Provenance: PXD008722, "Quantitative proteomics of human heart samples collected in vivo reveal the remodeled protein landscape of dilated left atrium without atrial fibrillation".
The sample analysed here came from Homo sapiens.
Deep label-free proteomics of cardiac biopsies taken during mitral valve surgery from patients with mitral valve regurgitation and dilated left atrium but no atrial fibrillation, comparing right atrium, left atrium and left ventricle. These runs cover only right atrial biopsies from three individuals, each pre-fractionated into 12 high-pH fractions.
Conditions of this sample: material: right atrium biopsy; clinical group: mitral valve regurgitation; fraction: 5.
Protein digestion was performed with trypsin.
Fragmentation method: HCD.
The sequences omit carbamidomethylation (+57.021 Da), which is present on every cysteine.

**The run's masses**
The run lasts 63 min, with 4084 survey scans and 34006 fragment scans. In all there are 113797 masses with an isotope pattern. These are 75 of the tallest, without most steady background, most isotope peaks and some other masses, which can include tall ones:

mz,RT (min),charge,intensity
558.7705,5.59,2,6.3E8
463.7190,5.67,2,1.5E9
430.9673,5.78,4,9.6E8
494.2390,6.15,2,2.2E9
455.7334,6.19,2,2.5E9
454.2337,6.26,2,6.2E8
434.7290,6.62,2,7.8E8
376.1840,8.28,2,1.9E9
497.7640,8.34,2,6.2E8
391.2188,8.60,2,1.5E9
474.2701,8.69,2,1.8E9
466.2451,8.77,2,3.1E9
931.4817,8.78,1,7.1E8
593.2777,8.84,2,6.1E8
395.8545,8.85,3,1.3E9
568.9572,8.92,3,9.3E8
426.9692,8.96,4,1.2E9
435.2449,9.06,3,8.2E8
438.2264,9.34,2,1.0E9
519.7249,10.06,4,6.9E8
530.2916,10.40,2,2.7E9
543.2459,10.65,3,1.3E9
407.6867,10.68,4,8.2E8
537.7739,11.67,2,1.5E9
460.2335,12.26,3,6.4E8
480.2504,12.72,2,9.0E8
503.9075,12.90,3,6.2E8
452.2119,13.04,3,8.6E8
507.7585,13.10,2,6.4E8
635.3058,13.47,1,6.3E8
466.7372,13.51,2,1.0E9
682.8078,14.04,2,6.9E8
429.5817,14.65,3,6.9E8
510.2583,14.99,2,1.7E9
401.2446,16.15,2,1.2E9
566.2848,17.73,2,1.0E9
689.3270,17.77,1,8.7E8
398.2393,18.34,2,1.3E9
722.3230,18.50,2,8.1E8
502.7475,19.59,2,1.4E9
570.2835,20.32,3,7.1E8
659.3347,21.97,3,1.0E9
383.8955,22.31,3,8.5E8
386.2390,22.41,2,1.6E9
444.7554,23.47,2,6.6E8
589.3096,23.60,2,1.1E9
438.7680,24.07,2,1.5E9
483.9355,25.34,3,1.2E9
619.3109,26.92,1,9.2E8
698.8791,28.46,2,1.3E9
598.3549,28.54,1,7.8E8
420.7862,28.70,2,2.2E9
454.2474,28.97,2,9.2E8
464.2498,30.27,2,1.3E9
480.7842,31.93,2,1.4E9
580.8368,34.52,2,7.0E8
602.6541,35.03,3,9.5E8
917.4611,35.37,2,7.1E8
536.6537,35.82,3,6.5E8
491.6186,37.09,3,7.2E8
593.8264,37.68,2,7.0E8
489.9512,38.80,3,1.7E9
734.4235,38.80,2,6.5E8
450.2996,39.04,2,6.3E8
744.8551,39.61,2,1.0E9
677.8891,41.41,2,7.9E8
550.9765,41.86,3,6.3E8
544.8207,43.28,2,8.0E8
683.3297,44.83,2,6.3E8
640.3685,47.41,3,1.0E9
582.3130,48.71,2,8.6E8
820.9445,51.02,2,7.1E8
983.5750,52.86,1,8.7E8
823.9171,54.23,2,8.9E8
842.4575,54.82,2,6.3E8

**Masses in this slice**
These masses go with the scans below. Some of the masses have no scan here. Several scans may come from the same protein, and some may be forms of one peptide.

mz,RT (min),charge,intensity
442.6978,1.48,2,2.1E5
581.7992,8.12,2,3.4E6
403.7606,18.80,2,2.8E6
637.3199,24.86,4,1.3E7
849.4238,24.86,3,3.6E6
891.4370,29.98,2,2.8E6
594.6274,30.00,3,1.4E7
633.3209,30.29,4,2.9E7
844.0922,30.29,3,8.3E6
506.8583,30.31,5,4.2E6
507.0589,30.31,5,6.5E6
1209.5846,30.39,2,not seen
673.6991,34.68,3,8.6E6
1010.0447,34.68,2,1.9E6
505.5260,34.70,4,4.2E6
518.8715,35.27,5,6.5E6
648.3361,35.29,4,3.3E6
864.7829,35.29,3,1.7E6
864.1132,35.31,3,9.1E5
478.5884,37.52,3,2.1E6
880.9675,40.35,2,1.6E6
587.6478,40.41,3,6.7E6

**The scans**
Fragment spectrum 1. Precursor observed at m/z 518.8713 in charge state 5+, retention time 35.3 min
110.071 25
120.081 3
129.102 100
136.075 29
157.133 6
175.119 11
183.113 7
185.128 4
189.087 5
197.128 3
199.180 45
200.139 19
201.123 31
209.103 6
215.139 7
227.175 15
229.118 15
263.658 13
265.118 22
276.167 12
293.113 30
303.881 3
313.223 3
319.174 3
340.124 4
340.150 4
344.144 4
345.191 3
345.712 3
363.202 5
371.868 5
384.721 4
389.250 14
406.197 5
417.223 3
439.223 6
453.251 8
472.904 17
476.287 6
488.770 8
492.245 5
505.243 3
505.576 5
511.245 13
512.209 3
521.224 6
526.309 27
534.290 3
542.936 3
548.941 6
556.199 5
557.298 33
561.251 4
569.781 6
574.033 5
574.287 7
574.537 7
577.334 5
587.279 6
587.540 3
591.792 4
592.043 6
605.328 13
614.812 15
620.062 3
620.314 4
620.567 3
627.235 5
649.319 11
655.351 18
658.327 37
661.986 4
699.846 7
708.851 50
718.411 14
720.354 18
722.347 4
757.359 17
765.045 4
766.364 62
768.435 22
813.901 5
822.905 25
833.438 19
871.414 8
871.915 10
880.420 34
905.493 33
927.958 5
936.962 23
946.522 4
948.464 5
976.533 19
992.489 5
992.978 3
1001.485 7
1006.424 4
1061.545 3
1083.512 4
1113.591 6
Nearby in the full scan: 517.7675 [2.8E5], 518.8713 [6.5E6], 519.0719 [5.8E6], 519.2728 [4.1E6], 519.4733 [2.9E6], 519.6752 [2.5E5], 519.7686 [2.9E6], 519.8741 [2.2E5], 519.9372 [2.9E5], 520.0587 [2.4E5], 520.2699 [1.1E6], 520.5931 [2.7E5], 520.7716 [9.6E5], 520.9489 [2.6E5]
Candidates, best first:
1. ILAKYEIDLDTSDHAHLEHITR | 99%
Assigned peaks:
y1	175.119
y2	276.167
y3	389.250
y4	526.309
y4^2	263.658
y5	655.351
y6	768.435
y6^2	384.721
y7	905.493
y7^2	453.251
y8	976.533
y8^2	488.770
y9	1113.591
y9^2	557.298
y9^3	371.868
y10^2	614.812
y11^2	658.327
y11^3	439.223
y12^2	708.851
y12^3	472.904
y13^2	766.364
y13^3	511.245
y14^2	822.905
y14^3	548.941
y15^2	880.420
y15^3	587.279
y16^2	936.962
y17^2	1001.485
y18^3	722.347
y19^3	765.045
b2	227.175
b6	718.411
b8	946.522
y5-H2O^2	319.174
y11-H2O^2	649.319
y12-H2O^2	699.846
y13-H2O^2	757.359
y14-H2O^2	813.901
y15-H2O^2	871.414
y16-H2O^2	927.958
y17-NH3^2	992.978
a2	199.180
internal LA-CO	157.133
internal LA	185.128
internal TS	189.087
internal IT-H2O	197.128
internal AK	200.139
internal ID-CO	201.123
internal HA	209.103
internal IT	215.139
internal ID	229.118
internal YE-CO	265.118
internal YE	293.113
internal LAK	313.223
internal SDH	340.124
internal DLD	344.144
internal AKY	363.202
internal YEI	406.197
internal LAKY	476.287
internal AKYE	492.245
internal YEID	521.224
internal KYEI	534.290
imm. H	110.071
imm. Y	136.075
y15-H2O^2 iso1	871.915

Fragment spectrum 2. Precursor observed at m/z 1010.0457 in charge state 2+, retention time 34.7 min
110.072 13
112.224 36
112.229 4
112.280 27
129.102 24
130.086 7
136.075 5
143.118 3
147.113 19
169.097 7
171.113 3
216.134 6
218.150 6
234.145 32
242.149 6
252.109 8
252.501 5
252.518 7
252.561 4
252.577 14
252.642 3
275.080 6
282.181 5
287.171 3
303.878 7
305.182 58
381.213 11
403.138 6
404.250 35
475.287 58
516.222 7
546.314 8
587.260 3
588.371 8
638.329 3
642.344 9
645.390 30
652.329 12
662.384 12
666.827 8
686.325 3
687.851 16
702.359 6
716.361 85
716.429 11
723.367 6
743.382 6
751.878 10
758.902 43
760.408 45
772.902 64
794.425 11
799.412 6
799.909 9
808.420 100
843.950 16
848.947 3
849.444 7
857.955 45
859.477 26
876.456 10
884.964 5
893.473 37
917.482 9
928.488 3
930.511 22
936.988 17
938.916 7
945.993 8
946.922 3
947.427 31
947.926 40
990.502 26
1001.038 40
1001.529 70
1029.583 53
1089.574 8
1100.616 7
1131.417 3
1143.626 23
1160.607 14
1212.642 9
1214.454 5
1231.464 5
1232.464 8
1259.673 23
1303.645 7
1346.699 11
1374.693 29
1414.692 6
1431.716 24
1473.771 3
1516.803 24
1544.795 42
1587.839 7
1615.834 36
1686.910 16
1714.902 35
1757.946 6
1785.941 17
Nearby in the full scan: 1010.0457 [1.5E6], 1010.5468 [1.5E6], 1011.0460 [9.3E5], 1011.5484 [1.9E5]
Candidates, best first:
1. GKFGRVDVAVNCAGIAVASK | 98%
Assigned peaks:
y1	147.113
y2	234.145
y3	305.182
y4	404.250
y5	475.287
y6	588.371
y8	716.429
y9	876.456
y10	990.502
y11	1089.574
y12	1160.607
y13	1259.673
y15	1473.771
y17^2	843.950
y18^2	917.482
b5	546.314
b7	760.408
b8	859.477
b9	930.511
b10	1029.583
b11	1143.626
b12	1303.645
b12^2	652.329
b13	1374.693
b13^2	687.851
b14	1431.716
b14^2	716.361
b15	1544.795
b15^2	772.902
b16	1615.834
b16^2	808.420
b17	1714.902
b17^2	857.955
b18	1785.941
b18^2	893.473
b19^2	936.988
y1-H2O	129.102
y1-NH3	130.086
y2-H2O	216.134
y3-H2O	287.171
b2-NH3	169.097
b7-NH3	743.382
b14-NH3	1414.692
b16-H2O^2	799.412
b16-NH3^2	799.909
b17-H2O^2	848.947
b17-NH3^2	849.444
b18-NH3^2	884.964
a13	1346.699
a15	1516.803
a16	1587.839
a17	1686.910
a18	1757.946
p-H2O^2	1001.038
p-NH3^2	1001.529
internal VA-CO	143.118
internal VA	171.113
internal AGI	242.149
internal NC	275.080
internal NCAG	403.138

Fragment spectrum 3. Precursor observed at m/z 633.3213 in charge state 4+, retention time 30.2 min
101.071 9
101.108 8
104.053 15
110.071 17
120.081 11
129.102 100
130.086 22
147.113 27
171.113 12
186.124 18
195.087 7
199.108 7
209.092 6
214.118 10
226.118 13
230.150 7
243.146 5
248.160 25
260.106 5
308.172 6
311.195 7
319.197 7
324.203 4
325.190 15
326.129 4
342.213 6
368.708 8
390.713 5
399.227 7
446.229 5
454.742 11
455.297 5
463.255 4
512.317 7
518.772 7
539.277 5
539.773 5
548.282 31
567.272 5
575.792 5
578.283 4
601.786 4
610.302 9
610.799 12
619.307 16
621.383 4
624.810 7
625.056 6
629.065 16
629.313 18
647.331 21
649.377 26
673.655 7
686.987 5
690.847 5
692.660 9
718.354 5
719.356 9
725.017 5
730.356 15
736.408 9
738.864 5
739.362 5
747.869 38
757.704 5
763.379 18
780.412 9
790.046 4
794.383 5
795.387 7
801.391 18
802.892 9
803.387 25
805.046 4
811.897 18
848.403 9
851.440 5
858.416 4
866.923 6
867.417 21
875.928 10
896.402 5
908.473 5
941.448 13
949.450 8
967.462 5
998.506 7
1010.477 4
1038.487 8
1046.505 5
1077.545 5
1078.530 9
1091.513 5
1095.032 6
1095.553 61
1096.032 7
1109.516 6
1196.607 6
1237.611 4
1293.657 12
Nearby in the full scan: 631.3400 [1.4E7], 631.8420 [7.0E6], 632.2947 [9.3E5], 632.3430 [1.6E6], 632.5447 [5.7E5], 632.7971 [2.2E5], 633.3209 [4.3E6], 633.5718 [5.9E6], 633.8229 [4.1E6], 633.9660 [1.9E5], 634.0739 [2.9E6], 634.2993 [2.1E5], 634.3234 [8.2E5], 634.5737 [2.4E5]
Candidates, best first:
1. KNVLGHMQQGGSPTPFDRNFATK | 99%
Assigned peaks:
y1	147.113
y2	248.160
y3	319.197
y6	736.408
y6^2	368.708
y7	851.440
y8	998.506
y9	1095.553
y9^2	548.282
y10	1196.607
y11	1293.657
y11^2	647.331
y12^2	690.847
y13^2	719.356
y14^2	747.869
y15^2	811.897
y16^2	875.928
y17^2	941.448
y18^3	673.655
y19^2	1038.487
y19^3	692.660
y20^2	1095.032
y20^3	730.356
y21^3	763.379
y22^3	801.391
b2	243.146
b3	342.213
b4	455.297
b5	512.317
b6	649.377
b6^2	325.190
b7	780.412
b7^2	390.713
b8	908.473
b8^2	454.742
b9^2	518.772
b11^2	575.792
b12	1237.611
b12^2	619.307
b14^2	718.354
b22^3	795.387
y1-H2O	129.102
y1-NH3	130.086
y2-H2O	230.150
y9-H2O	1077.545
y9-NH3	1078.530
y9-H2O^2	539.277
y9-NH3^2	539.773
y14-H2O^2	738.864
y14-NH3^2	739.362
y15-H2O^2	802.892
y15-NH3^2	803.387
y16-H2O^2	866.923
y16-NH3^2	867.417
b2-NH3	226.118
b3-H2O	324.203
b8-NH3^2	446.229
b11-NH3^2	567.272
b12-H2O^2	610.302
b12-NH3^2	610.799
b18-NH3^2	967.462
a1	101.108
a6	621.383
p-NH3^4	629.065
internal LG	171.113
internal NV-CO	186.124
internal GH	195.087
internal PT	199.108
internal NV	214.118
internal MQ	260.106
internal LGH	308.172
internal GHM	326.129
imm. Q	101.071
imm. M	104.053
imm. H	110.071
imm. F	120.081
p-NH3^4 iso1	629.313

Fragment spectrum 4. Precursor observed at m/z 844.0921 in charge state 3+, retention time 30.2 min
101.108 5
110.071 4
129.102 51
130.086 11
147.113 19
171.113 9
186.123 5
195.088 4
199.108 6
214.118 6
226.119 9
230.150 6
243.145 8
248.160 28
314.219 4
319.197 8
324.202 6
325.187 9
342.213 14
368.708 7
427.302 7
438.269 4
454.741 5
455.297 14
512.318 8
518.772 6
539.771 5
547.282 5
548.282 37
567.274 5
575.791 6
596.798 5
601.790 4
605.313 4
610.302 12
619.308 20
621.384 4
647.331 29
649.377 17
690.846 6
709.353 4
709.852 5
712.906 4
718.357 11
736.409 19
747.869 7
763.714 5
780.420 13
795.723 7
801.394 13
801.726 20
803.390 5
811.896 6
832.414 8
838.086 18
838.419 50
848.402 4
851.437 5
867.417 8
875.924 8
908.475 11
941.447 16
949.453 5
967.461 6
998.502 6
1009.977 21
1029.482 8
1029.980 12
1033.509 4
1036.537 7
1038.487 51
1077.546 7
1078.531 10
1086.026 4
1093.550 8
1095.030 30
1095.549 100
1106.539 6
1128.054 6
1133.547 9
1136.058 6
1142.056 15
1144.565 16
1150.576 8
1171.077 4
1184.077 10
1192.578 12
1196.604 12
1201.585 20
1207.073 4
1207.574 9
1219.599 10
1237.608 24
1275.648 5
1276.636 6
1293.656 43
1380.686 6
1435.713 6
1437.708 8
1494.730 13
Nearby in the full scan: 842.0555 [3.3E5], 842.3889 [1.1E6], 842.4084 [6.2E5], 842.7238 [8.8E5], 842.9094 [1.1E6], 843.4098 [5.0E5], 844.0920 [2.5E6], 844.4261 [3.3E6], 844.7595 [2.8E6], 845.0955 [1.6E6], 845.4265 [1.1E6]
Same neutral mass as scan 3, in a different charge state and at about the same time. Shared peaks include that scan's y12^2, y14^2, y15^2, y16^2, y17^2, y19^2, y20^2 and y22^3.
Candidates, best first:
1. KNVLGHMQQGGSPTPFDRNFATK | 99%
Assigned peaks:
y1	147.113
y2	248.160
y3	319.197
y6	736.409
y6^2	368.708
y7	851.437
y8	998.502
y9	1095.549
y9^2	548.282
y10	1196.604
y11	1293.656
y11^2	647.331
y12	1380.686
y12^2	690.846
y13	1437.708
y14	1494.730
y14^2	747.869
y15^2	811.896
y16^2	875.924
y17^2	941.447
y18^2	1009.977
y19^2	1038.487
y20^2	1095.030
y21^2	1144.565
y22^2	1201.585
y22^3	801.394
b2	243.145
b3	342.213
b4	455.297
b5	512.318
b6	649.377
b7	780.420
b8	908.475
b8^2	454.741
b9	1036.537
b9^2	518.772
b10	1093.550
b10^2	547.282
b11	1150.576
b11^2	575.791
b12	1237.608
b12^2	619.308
b14	1435.713
b14^2	718.357
b20^2	1106.539
b21^2	1142.056
b22^2	1192.578
y1-H2O	129.102
y1-NH3	130.086
y2-H2O	230.150
y9-H2O	1077.546
y9-NH3	1078.531
y9-NH3^2	539.771
y11-H2O	1275.648
y11-NH3	1276.636
y15-NH3^2	803.390
y16-NH3^2	867.417
y19-H2O^2	1029.482
y19-NH3^2	1029.980
y20-H2O^2	1086.026
y21-NH3^2	1136.058
b2-NH3	226.119
b3-H2O	324.202
b4-NH3	438.269
b11-NH3	1133.547
b11-NH3^2	567.274
b12-H2O	1219.599
b12-H2O^2	610.302
b14-H2O^2	709.353
b18-NH3^2	967.461
b22-NH3^2	1184.077
a1	101.108
a3	314.219
a4	427.302
a6	621.384
p-H2O^3	838.086
p-NH3^3	838.419
internal LG	171.113
internal NV-CO	186.123
internal GH	195.088
internal PT	199.108
internal NV	214.118
imm. H	110.071
b14-H2O^2 iso1	709.852
y22^3 iso1	801.726

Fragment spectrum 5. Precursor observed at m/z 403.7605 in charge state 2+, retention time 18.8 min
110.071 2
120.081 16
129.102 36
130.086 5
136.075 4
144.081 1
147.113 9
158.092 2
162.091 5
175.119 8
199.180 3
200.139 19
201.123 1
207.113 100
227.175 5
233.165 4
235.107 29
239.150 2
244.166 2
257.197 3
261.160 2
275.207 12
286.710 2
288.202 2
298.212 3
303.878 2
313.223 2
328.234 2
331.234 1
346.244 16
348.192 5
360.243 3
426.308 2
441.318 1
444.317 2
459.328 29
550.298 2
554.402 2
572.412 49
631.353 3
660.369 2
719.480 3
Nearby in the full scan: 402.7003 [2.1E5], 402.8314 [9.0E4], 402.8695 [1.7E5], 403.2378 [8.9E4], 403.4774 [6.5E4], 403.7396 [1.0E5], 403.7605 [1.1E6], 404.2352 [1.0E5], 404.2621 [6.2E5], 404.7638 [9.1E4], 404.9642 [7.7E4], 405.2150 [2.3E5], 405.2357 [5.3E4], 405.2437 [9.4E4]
Candidates, best first:
1. SFLLAKK | 99%
Assigned peaks:
y1	147.113
y2	275.207
y3	346.244
y4	459.328
y5	572.412
y5^2	286.710
y6	719.480
y6^2	360.243
b2	235.107
b3	348.192
y1-H2O	129.102
y1-NH3	130.086
y2-H2O	257.197
y3-H2O	328.234
y4-H2O	441.318
a2	207.113
internal LL-CO	199.180
internal AK	200.139
internal LL	227.175
internal FL-CO	233.165
internal FL	261.160
internal LLA	298.212
internal LAK	313.223
internal LLAK	426.308
imm. F	120.081

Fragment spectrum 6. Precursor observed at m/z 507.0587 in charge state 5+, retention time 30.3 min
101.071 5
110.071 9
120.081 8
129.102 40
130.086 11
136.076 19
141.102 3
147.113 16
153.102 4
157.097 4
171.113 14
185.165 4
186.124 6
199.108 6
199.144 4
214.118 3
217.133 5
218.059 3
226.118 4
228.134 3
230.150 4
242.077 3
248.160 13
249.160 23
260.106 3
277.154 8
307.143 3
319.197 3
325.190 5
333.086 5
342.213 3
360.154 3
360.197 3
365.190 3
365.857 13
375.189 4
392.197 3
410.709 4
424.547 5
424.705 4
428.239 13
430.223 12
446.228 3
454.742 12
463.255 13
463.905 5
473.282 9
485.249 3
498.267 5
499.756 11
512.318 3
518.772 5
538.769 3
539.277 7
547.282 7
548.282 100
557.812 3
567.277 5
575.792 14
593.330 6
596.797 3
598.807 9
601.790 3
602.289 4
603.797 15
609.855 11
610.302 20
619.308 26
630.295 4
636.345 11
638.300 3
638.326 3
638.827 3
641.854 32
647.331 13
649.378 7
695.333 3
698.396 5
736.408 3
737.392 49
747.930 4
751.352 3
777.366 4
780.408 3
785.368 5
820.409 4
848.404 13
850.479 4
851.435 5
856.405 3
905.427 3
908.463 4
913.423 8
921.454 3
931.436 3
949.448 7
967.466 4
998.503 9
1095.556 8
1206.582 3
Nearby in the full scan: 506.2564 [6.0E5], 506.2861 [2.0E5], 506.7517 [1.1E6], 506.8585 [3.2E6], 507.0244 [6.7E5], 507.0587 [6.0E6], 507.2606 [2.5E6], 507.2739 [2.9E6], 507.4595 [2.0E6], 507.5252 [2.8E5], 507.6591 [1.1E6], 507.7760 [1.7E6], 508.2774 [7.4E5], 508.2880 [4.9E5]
Candidates, best first:
1. KNVLGHMQQGGSPTPFDRNFATK isolated at M+1 | 99%
Assigned peaks:
y1	147.113
y2	248.160
y3	319.197
y6	736.408
y7	851.435
y8	998.503
y8^2	499.756
y9	1095.556
y9^2	548.282
y9^3	365.857
y10^2	598.807
y11^2	647.331
b3	342.213
b5	512.318
b6	649.378
b6^2	325.190
b6^3	217.133
b8^2	454.742
b9^2	518.772
b10^2	547.282
b10^3	365.190
b11^2	575.792
b12^2	619.308
y1-H2O	129.102
y1-NH3	130.086
y2-H2O	230.150
y6-NH3^2	360.197
y9-H2O^2	539.277
y11-H2O^2	638.326
b2-NH3	226.118
b8-NH3^2	446.228
b10-NH3^2	538.769
b11-NH3^2	567.277
b12-H2O^2	610.302
b18-NH3^2	967.466
internal LG	171.113
internal NV-CO	186.124
internal PT	199.108
internal NV	214.118
internal MQ	260.106
internal PFD	360.154
internal PFDRN	630.295
internal PFDRNF	777.366
imm. Q	101.071
imm. H	110.071
imm. F	120.081
y11-H2O^2 iso1	638.827

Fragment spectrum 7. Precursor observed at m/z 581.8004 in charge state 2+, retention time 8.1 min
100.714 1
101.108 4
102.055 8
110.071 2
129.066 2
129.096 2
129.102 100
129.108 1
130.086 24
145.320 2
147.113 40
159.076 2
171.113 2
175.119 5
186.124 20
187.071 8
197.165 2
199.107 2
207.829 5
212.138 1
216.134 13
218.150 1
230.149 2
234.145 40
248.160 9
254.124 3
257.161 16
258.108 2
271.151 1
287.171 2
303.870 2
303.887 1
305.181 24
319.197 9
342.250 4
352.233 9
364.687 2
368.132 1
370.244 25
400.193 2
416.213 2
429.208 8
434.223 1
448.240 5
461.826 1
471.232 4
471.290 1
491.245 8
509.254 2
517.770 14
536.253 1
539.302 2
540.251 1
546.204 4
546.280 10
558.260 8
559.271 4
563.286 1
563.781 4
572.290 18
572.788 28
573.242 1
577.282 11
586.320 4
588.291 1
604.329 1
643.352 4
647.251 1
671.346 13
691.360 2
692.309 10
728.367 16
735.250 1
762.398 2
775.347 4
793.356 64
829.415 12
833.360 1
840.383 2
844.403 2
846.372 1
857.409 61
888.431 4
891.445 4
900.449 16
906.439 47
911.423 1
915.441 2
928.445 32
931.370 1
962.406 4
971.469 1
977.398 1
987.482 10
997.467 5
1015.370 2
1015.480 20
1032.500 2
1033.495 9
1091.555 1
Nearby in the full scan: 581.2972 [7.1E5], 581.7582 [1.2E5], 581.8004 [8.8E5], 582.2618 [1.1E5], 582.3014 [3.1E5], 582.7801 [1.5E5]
Candidates, best first:
1. AGKITDEEATK | 99%
Assigned peaks:
y1	147.113
y2	248.160
y3	319.197
y4	448.240
y5	577.282
y6	692.309
y7	793.356
y8	906.439
y9^2	517.770
y10	1091.555
y10^2	546.280
b2	129.066
b3	257.161
b4	370.244
b5	471.290
b6	586.320
b8	844.403
b9	915.441
y1-H2O	129.102
y1-NH3	130.086
y2-H2O	230.149
y5-H2O	559.271
y7-H2O	775.347
y8-H2O	888.431
y9-NH3^2	509.254
b4-H2O	352.233
a4	342.250
imm. K	101.108
imm. E	102.055
Probable co-eluting peptide: NREASLGEASK, 2+, precursor 581.30. Ions: y2 234.145, b2 271.151, y3 305.181, b3 400.193, y4 434.223, b4 471.232, y5 491.245, b5 558.260, y6 604.329, b6 671.346, y7 691.360, b7 728.367, y8 762.398, b8 857.409, y9 891.445, b9 928.445, b10 1015.480

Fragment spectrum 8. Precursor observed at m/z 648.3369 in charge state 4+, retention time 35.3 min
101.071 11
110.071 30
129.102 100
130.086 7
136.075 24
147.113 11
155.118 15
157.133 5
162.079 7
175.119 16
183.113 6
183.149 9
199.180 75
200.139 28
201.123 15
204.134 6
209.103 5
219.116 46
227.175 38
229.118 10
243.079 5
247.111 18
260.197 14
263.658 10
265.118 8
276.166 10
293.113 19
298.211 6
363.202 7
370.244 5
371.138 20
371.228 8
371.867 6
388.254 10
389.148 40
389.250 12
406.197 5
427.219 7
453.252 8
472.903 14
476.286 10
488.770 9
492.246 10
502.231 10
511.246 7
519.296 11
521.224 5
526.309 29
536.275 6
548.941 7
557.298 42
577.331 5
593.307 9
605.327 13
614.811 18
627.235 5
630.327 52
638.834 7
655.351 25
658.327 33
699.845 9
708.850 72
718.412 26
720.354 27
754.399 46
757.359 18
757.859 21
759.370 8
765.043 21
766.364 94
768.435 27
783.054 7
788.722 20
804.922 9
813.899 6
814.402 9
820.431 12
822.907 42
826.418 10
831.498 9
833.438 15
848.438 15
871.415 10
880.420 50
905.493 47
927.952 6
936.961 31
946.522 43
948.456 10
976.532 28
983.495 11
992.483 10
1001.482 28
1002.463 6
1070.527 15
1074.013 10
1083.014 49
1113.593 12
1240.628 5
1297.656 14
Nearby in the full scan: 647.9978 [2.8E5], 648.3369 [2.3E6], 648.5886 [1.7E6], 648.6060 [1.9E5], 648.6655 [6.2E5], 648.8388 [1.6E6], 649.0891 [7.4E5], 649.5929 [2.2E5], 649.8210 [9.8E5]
The same neutral mass as scan 1, at another charge and at about the same time. Shared peaks include that scan's y13^2, y13^3, y14^2, y14^3, y15^2, y16^2, y17^2 and y19^3.
Candidates, best first:
1. ILAKYEIDLDTSDHAHLEHITR | 99%
Assigned peaks:
y1	175.119
y2	276.166
y3	389.250
y4	526.309
y4^2	263.658
y5	655.351
y6	768.435
y7	905.493
y7^2	453.252
y8	976.532
y8^2	488.770
y9	1113.593
y9^2	557.298
y9^3	371.867
y10^2	614.811
y11^2	658.327
y12^2	708.850
y12^3	472.903
y13^2	766.364
y13^3	511.246
y14^2	822.907
y14^3	548.941
y15^2	880.420
y16^2	936.961
y17^2	1001.482
y18^2	1083.014
y19^3	765.043
y20^3	788.722
y21^3	826.418
b2	227.175
b3	298.211
b6	718.412
b7	831.498
b8	946.522
y12-H2O^2	699.845
y13-H2O^2	757.359
y13-NH3^2	757.859
y14-H2O^2	813.899
y15-H2O^2	871.415
y16-H2O^2	927.952
y17-H2O^2	992.483
y18-H2O^2	1074.013
a2	199.180
internal AK	200.139
internal ID-CO	201.123
internal HA	209.103
internal ID	229.118
internal YE-CO	265.118
internal YE	293.113
internal AKY	363.202
internal YEI	406.197
internal LAKY	476.286
internal AKYE	492.246
internal YEID	521.224
imm. H	110.071
imm. Y	136.075
y14-H2O^2 iso1	814.402

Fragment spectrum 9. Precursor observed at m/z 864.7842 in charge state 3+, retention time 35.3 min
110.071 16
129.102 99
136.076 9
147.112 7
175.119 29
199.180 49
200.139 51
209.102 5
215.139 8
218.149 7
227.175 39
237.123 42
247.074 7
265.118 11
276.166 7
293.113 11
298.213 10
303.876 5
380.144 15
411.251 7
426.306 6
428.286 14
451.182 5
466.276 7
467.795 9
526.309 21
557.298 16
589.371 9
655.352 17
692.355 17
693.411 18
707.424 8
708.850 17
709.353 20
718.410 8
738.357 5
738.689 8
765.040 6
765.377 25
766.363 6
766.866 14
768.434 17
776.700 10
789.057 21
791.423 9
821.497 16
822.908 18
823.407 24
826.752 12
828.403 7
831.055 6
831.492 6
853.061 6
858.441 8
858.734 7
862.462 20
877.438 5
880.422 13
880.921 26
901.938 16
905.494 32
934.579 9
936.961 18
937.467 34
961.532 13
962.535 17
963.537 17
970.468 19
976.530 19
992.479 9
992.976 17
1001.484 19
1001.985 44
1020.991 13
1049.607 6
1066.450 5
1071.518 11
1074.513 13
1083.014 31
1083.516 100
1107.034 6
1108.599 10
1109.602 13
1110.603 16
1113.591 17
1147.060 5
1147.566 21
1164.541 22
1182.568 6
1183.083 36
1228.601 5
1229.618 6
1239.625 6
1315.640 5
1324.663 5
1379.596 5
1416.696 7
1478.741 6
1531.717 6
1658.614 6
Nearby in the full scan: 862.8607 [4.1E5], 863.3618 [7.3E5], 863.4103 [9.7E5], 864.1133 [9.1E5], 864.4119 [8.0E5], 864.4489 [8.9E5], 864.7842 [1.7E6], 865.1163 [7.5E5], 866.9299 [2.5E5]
Candidates, best first:
1. ILAKYEIDLDTSDHAHLEHITR isolated at M+2 | 99%
Assigned peaks:
y1	175.119
y2	276.166
y4	526.309
y5	655.352
y6	768.434
y7	905.494
y8	976.530
y9	1113.591
y9^2	557.298
y11	1315.640
y12	1416.696
y12^2	708.850
y13	1531.717
y13^2	766.363
y14^2	822.908
y15^2	880.422
y16^2	936.961
y17^2	1001.484
y18^2	1083.014
y19^2	1147.060
y19^3	765.040
b2	227.175
b3	298.213
b4	426.306
b5	589.371
b6	718.410
b7	831.492
y17-H2O^2	992.479
y17-NH3^2	992.976
a2	199.180
p-NH3^3	858.441
imm. H	110.071
imm. Y	136.076
y12^2 iso1	709.353
y19^3 iso1	765.377
y13^2 iso1	766.866
y14^2 iso1	823.407
y15^2 iso1	880.921
y16^2 iso1	937.467
y17^2 iso1	1001.985
y18^2 iso1	1083.516
y19^2 iso1	1147.566

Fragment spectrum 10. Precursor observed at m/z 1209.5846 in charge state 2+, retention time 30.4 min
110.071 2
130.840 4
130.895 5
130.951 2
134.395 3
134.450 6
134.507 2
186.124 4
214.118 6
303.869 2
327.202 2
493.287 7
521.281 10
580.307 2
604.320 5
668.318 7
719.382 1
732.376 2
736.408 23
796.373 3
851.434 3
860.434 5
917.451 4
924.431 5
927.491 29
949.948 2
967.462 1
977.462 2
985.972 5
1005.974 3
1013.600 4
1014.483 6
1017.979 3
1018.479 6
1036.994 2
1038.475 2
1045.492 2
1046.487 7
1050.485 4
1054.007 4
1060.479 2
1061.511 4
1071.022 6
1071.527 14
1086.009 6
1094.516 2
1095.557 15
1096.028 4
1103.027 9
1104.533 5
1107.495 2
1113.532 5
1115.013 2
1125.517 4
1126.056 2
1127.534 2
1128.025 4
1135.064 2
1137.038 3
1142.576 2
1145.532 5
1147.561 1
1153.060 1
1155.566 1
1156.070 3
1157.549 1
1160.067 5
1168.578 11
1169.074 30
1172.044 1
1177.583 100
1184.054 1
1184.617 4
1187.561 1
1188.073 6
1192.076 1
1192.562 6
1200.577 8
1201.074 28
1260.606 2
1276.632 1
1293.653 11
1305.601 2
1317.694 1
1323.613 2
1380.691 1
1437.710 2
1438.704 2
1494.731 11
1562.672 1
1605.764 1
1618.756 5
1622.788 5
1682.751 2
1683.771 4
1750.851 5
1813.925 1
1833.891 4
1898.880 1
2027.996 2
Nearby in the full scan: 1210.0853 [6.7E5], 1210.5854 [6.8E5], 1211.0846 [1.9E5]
Relative to scan 4, this peptide measures about 112.10 Da lighter. The peaks in common include scan 4's y6, y7, y9, y11, y12, y13 and y14. Shifted by that mass: scan 4's b7 to 668.318 (b6 here), b8 to 796.373 (b7 here), b9 to 924.431 (b8 here), b11 to 1038.475 (b10 here), b12 to 1125.517 (b11 here).
Candidates, best first:
1. NVLGHM[Oxidation]QQGGSPTPFDRNFATK | 99%
Assigned peaks:
y5	580.307
y6	736.408
y7	851.434
y9	1095.557
y11	1293.653
y12	1380.691
y13	1437.710
y14	1494.731
y15	1622.788
y16	1750.851
y18^2	1017.979
y19^2	1046.487
y20^2	1103.027
b2	214.118
b3	327.202
b5	521.281
b6	668.318
b7	796.373
b8	924.431
b10	1038.475
b11	1125.517
b13	1323.613
b16	1682.751
b19^2	1050.485
b20^2	1086.009
y6-NH3	719.382
y11-NH3	1276.632
y15-NH3	1605.764
y17-CH4SO	1833.891
y18-CH4SO^2	985.972
y19-CH4SO^2	1014.483
y20-CH4SO^2	1071.022
y20-NH3^2	1094.516
b6-CH4SO	604.320
b7-CH4SO	732.376
b8-CH4SO	860.434
b9-CH4SO	917.451
b11-CH4SO	1061.511
b11-H2O	1107.495
b13-H2O	1305.601
b16-CH4SO	1618.756
b21-H2O^2	1127.534
b21-NH3^2	1128.025
a2	186.124
a5	493.287
p-CH4SO^2	1177.583
p-H2O^2	1200.577
p-NH3^2	1201.074
imm. H	110.071
y18^2 iso1	1018.479
y20-CH4SO^2 iso1	1071.527
y13 iso1	1438.704

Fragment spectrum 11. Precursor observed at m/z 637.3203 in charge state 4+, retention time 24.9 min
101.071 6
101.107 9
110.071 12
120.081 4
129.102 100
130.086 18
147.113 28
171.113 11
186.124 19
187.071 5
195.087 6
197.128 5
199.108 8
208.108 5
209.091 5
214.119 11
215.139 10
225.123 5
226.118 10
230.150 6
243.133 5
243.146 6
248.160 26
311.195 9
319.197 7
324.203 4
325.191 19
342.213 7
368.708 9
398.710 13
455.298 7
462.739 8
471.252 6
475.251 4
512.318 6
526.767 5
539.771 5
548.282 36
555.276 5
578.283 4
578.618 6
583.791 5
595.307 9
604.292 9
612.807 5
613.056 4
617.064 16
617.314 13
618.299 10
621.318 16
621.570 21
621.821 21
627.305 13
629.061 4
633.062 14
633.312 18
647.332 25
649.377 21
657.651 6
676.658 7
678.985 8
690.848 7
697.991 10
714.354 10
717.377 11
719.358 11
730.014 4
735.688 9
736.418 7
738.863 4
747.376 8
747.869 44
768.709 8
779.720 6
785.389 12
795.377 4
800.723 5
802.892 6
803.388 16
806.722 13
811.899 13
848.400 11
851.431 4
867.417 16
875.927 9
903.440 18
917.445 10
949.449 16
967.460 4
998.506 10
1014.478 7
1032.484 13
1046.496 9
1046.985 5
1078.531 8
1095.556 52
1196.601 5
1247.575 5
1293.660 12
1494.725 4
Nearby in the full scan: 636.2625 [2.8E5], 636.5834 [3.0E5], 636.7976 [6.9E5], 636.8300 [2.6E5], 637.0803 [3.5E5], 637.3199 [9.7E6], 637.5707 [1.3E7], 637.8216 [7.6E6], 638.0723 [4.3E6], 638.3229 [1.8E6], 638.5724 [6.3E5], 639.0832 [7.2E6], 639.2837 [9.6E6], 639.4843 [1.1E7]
Against scan 3, this peptide measures about 16.00 Da heavier. Shared peaks include scan 3's y10, y11, y11^2, y12^2, y13^2, y14^2, y15^2 and y16^2. Shifted by that mass, divided by the ion's charge: scan 3's b7^2 to 398.710, b8^2 to 462.739, b9^2 to 526.767, b11^2 to 583.791, b12^2 to 627.305.
Candidates, best first:
1. KNVLGHM[Oxidation]QQGGSPTPFDRNFATK | 99%
Assigned peaks:
y1	147.113
y2	248.160
y3	319.197
y6^2	368.708
y7	851.431
y8	998.506
y9	1095.556
y9^2	548.282
y10	1196.601
y11	1293.660
y11^2	647.332
y12^2	690.848
y13^2	719.358
y14	1494.725
y14^2	747.869
y15^2	811.899
y16^2	875.927
y17^2	949.449
y18^3	678.985
y19^2	1046.496
y19^3	697.991
y20^3	735.688
y21^3	768.709
y22^3	806.722
b2	243.146
b3	342.213
b4	455.298
b5	512.318
b6	649.377
b6^2	325.191
b7^2	398.710
b8^2	462.739
b9^2	526.767
b10^2	555.276
b11^2	583.791
b12^2	627.305
b17^3	604.292
b22^3	800.723
y1-H2O	129.102
y1-NH3	130.086
y2-H2O	230.150
y4-NH3^2	225.123
y9-NH3	1078.531
y9-NH3^2	539.771
y14-H2O^2	738.863
y15-H2O^2	802.892
y15-NH3^2	803.388
y16-NH3^2	867.417
y17-CH4SO^2	917.445
b2-NH3	226.118
b3-H2O	324.203
b12-H2O^2	618.299
b19-NH3^2	1032.484
a1	101.107
p-CH4SO^4	621.318
p-NH3^4	633.062
internal LG	171.113
internal NV-CO	186.124
internal GH	195.087
internal PT	199.108
internal NV	214.119
internal PTPFDR	714.354
imm. Q	101.071
imm. H	110.071
imm. F	120.081
p-CH4SO^4 iso1	621.570
p-CH4SO^4 iso2	621.821
p-NH3^4 iso1	633.312

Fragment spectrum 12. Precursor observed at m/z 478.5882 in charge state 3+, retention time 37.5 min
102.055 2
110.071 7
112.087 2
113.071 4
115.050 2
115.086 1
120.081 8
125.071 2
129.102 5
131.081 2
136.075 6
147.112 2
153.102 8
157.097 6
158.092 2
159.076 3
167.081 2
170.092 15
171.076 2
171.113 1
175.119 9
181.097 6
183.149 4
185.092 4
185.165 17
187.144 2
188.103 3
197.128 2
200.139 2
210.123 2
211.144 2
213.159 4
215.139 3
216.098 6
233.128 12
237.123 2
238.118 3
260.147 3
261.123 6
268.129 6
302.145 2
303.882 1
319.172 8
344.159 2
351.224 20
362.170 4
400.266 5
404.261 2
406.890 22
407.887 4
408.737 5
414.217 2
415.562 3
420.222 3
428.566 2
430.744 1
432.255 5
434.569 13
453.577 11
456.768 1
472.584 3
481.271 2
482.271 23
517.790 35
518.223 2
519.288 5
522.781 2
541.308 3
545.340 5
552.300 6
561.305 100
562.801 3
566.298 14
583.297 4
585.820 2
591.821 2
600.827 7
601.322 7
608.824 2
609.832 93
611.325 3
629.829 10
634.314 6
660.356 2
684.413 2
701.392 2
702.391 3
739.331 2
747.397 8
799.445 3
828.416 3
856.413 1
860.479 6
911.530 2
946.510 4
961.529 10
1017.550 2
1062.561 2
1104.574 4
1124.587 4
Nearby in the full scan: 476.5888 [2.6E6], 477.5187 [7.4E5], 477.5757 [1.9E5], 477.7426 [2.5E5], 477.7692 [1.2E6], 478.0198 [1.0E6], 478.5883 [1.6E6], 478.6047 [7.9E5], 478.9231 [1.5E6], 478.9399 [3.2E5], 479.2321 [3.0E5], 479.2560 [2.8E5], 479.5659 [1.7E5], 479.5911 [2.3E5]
Candidates, best first:
1. GGTPSAFDRILGSR | 99%
Assigned peaks:
y1	175.119
y3	319.172
y4	432.255
y5	545.340
y6^2	351.224
y7^2	408.737
y8^2	482.271
y9^2	517.790
y10^2	561.305
y11^2	609.832
y11^3	406.890
y12^2	660.356
b2	115.050
b3	216.098
y1-NH3	158.092
y3-NH3	302.145
y6-NH3	684.413
y7-NH3	799.445
y8-NH3	946.510
y9-NH3	1017.550
y10-NH3	1104.574
y10-H2O^2	552.300
y11-H2O^2	600.827
y11-NH3^2	601.322
a3	188.103
p-H2O^3	472.584
internal GT-CO	131.081
internal PS-CO	157.097
internal GT	159.076
internal PS-H2O	167.081
internal LG	171.113
internal PS	185.092
internal PSAFD	518.223
imm. R-NH3	112.087
imm. F	120.081
Probable co-eluting peptide: LVPYTLLDDRTK, 3+, precursor 478.60. Ions: y1 147.112, b2 213.159, y3 404.261, y4 519.288, y5 634.314, y6 747.397, y7 860.479, y8 961.529, y9 1124.587

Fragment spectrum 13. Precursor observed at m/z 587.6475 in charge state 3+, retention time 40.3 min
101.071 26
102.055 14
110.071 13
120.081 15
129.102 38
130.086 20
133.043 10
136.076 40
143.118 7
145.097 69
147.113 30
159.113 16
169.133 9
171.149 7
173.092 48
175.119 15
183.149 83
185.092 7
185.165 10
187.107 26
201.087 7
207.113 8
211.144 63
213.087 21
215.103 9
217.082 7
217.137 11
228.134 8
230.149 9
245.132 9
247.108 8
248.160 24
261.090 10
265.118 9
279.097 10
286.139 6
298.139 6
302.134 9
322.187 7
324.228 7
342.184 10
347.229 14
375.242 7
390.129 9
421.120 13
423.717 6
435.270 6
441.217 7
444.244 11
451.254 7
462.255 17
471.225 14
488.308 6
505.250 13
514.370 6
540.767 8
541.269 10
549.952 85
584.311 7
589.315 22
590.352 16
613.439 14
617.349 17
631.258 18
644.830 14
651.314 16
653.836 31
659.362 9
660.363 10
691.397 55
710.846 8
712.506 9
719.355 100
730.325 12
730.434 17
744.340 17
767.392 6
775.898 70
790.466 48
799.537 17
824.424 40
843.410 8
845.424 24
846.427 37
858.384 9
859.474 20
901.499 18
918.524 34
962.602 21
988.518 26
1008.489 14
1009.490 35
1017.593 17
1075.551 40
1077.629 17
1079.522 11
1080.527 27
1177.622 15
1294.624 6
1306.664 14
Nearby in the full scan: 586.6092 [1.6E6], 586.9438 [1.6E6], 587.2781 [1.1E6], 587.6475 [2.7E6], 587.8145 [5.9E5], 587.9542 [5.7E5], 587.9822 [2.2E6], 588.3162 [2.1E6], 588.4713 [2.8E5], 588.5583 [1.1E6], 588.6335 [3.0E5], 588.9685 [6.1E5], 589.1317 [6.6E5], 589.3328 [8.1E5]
Candidates, best first:
1. LPLMECVQVTKDVTK | 99%
Assigned peaks:
y1	147.113
y2	248.160
y3	347.229
y4	462.255
y5	590.352
y6	691.397
y7	790.466
y8	918.524
y9	1017.593
y10	1177.622
y10^2	589.315
y11	1306.664
y11^2	653.836
y12^2	719.355
y13^2	775.898
y14^2	824.424
y14^3	549.952
b2	211.144
b3	324.228
b5	584.311
b6	744.340
b7	843.410
y1-H2O	129.102
y1-NH3	130.086
y2-H2O	230.149
y4-H2O	444.244
y8-NH3	901.499
y8-NH3^2	451.254
y11-H2O^2	644.830
y12-NH3^2	710.846
y13-NH3^2	767.392
a2	183.149
internal DV-CO	187.107
internal DV	215.103
internal LM-CO	217.137
internal VQ	228.134
internal LM	245.132
internal ME	261.090
internal PLM	342.184
internal MEC	421.120
internal PLME	471.225
internal PLMEC	631.258
internal PLMECV	730.325
imm. Q	101.071
imm. E	102.055
imm. C(cam)	133.043
Probable co-eluting peptide: TAEYDVAYGESHLFR, 3+, precursor 586.61. Ions: b2 173.092, y1 175.119, b3 302.134, y2 322.187, y3 435.270, y5 659.362, y7 845.424, y8 1008.489, y9 1079.522

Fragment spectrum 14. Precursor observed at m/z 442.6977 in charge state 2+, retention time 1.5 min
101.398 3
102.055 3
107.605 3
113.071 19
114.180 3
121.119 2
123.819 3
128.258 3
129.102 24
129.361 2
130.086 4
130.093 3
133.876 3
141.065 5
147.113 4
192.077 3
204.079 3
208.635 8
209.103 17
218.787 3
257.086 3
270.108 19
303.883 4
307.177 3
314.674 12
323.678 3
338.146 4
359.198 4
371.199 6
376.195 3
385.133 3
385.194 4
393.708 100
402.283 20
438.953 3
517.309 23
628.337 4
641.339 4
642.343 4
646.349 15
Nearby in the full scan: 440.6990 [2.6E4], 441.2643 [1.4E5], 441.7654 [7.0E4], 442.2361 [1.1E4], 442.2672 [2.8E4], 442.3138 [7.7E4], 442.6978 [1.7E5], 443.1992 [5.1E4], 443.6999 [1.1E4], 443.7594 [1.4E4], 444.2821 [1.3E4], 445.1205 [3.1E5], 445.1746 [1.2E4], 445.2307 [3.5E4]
Candidates, best first: unidentified

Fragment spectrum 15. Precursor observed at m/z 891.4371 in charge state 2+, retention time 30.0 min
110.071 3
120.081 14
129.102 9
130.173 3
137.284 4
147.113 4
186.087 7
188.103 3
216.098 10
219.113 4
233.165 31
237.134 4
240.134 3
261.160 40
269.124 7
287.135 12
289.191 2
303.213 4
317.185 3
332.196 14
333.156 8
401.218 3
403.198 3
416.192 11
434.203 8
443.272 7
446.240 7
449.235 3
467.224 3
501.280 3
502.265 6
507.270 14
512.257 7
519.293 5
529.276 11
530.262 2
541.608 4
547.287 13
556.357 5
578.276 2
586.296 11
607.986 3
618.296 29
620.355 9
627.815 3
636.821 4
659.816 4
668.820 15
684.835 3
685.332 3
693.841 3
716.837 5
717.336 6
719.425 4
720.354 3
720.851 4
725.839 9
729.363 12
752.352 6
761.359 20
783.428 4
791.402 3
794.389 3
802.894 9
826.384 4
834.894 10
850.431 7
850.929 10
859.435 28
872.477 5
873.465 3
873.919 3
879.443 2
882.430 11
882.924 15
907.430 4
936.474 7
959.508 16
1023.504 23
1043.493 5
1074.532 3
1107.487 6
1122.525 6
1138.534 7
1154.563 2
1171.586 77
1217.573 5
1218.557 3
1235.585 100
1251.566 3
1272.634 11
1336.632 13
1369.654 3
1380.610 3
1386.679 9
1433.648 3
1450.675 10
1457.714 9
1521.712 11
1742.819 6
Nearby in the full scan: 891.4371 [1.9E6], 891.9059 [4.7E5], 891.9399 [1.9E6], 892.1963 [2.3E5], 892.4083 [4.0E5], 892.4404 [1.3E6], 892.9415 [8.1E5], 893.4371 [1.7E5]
Candidates, best first:
1. IFANTPDSGCVLGM[Oxidation]RK | 99%
Assigned peaks:
y1	147.113
y2	303.213
y4	507.270
y5	620.355
y6	719.425
y8	936.474
y9	1023.504
y9^2	512.257
y10	1138.534
y11	1235.585
y11^2	618.296
y12	1336.632
y12^2	668.820
y13	1450.675
y13^2	725.839
y14	1521.712
y14^2	761.359
y15^2	834.894
b2	261.160
b3	332.196
b4	446.240
b5	547.287
y1-H2O	129.102
y4-CH4SO	443.272
y5-CH4SO	556.357
y8-CH4SO	872.477
y9-CH4SO	959.508
y10-CH4SO	1074.532
y11-CH4SO	1171.586
y11-H2O	1217.573
y11-NH3	1218.557
y11-CH4SO^2	586.296
y12-CH4SO	1272.634
y12-CH4SO^2	636.821
y12-H2O^2	659.816
y13-CH4SO	1386.679
y13-NH3	1433.648
y13-CH4SO^2	693.841
y13-H2O^2	716.837
y14-CH4SO	1457.714
y14-CH4SO^2	729.363
y14-H2O^2	752.352
y15-CH4SO^2	802.894
y15-NH3^2	826.384
b5-H2O	529.276
b5-NH3	530.262
a2	233.165
a5	519.293
p-CH4SO^2	859.435
p-H2O^2	882.430
p-NH3^2	882.924
internal AN	186.087
internal NT-CO	188.103
internal NT	216.098
internal FA	219.113
internal ANT-H2O	269.124
internal ANT	287.135
internal FAN	333.156
internal FANT	434.203
imm. F	120.081
y13-H2O^2 iso1	717.336

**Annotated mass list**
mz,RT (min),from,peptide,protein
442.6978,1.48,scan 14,unassigned,-
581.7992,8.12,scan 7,AGKITDEEATK,PFKM
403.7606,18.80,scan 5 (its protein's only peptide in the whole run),SFLLAKK,PTCD3 (rests on one peptide)
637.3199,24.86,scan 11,KNVLGHM[Oxidation]QQGGSPTPFDRNFATK,PFKM
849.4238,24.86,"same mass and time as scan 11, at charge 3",KNVLGHM[Oxidation]QQGGSPTPFDRNFATK,PFKM
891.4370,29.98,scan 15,IFANTPDSGCVLGM[Oxidation]RK,PFKM
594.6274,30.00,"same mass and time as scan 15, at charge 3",IFANTPDSGCVLGM[Oxidation]RK,PFKM
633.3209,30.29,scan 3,KNVLGHMQQGGSPTPFDRNFATK,PFKM
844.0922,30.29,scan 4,KNVLGHMQQGGSPTPFDRNFATK,PFKM
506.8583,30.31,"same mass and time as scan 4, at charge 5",KNVLGHMQQGGSPTPFDRNFATK,PFKM
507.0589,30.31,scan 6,KNVLGHMQQGGSPTPFDRNFATK isolated at M+1,PFKM
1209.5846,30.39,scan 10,NVLGHM[Oxidation]QQGGSPTPFDRNFATK,PFKM
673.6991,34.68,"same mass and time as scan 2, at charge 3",GKFGRVDVAVNCAGIAVASK,HSD17B10
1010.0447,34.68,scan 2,GKFGRVDVAVNCAGIAVASK,HSD17B10
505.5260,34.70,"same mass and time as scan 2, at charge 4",GKFGRVDVAVNCAGIAVASK,HSD17B10
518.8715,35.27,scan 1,ILAKYEIDLDTSDHAHLEHITR,PFKM
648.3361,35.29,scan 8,ILAKYEIDLDTSDHAHLEHITR,PFKM
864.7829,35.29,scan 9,ILAKYEIDLDTSDHAHLEHITR isolated at M+2,PFKM
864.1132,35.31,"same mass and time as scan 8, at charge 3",ILAKYEIDLDTSDHAHLEHITR,PFKM
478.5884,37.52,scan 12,GGTPSAFDRILGSR,PFKM
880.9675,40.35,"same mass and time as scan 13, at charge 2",LPLMECVQVTKDVTK,PFKM
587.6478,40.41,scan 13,LPLMECVQVTKDVTK,PFKM

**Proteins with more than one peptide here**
- Scans 1, 3, 4, 6, 7, 8, 9, 10, 11, 12, 13 and 15: 7 peptides of ATP-dependent 6-phosphofructokinase, muscle type (PFKM, P08237). These scans cover residues 142-152, 302-315, 346-360, 656-678, 700-715 and 751-772 of its 780 residues.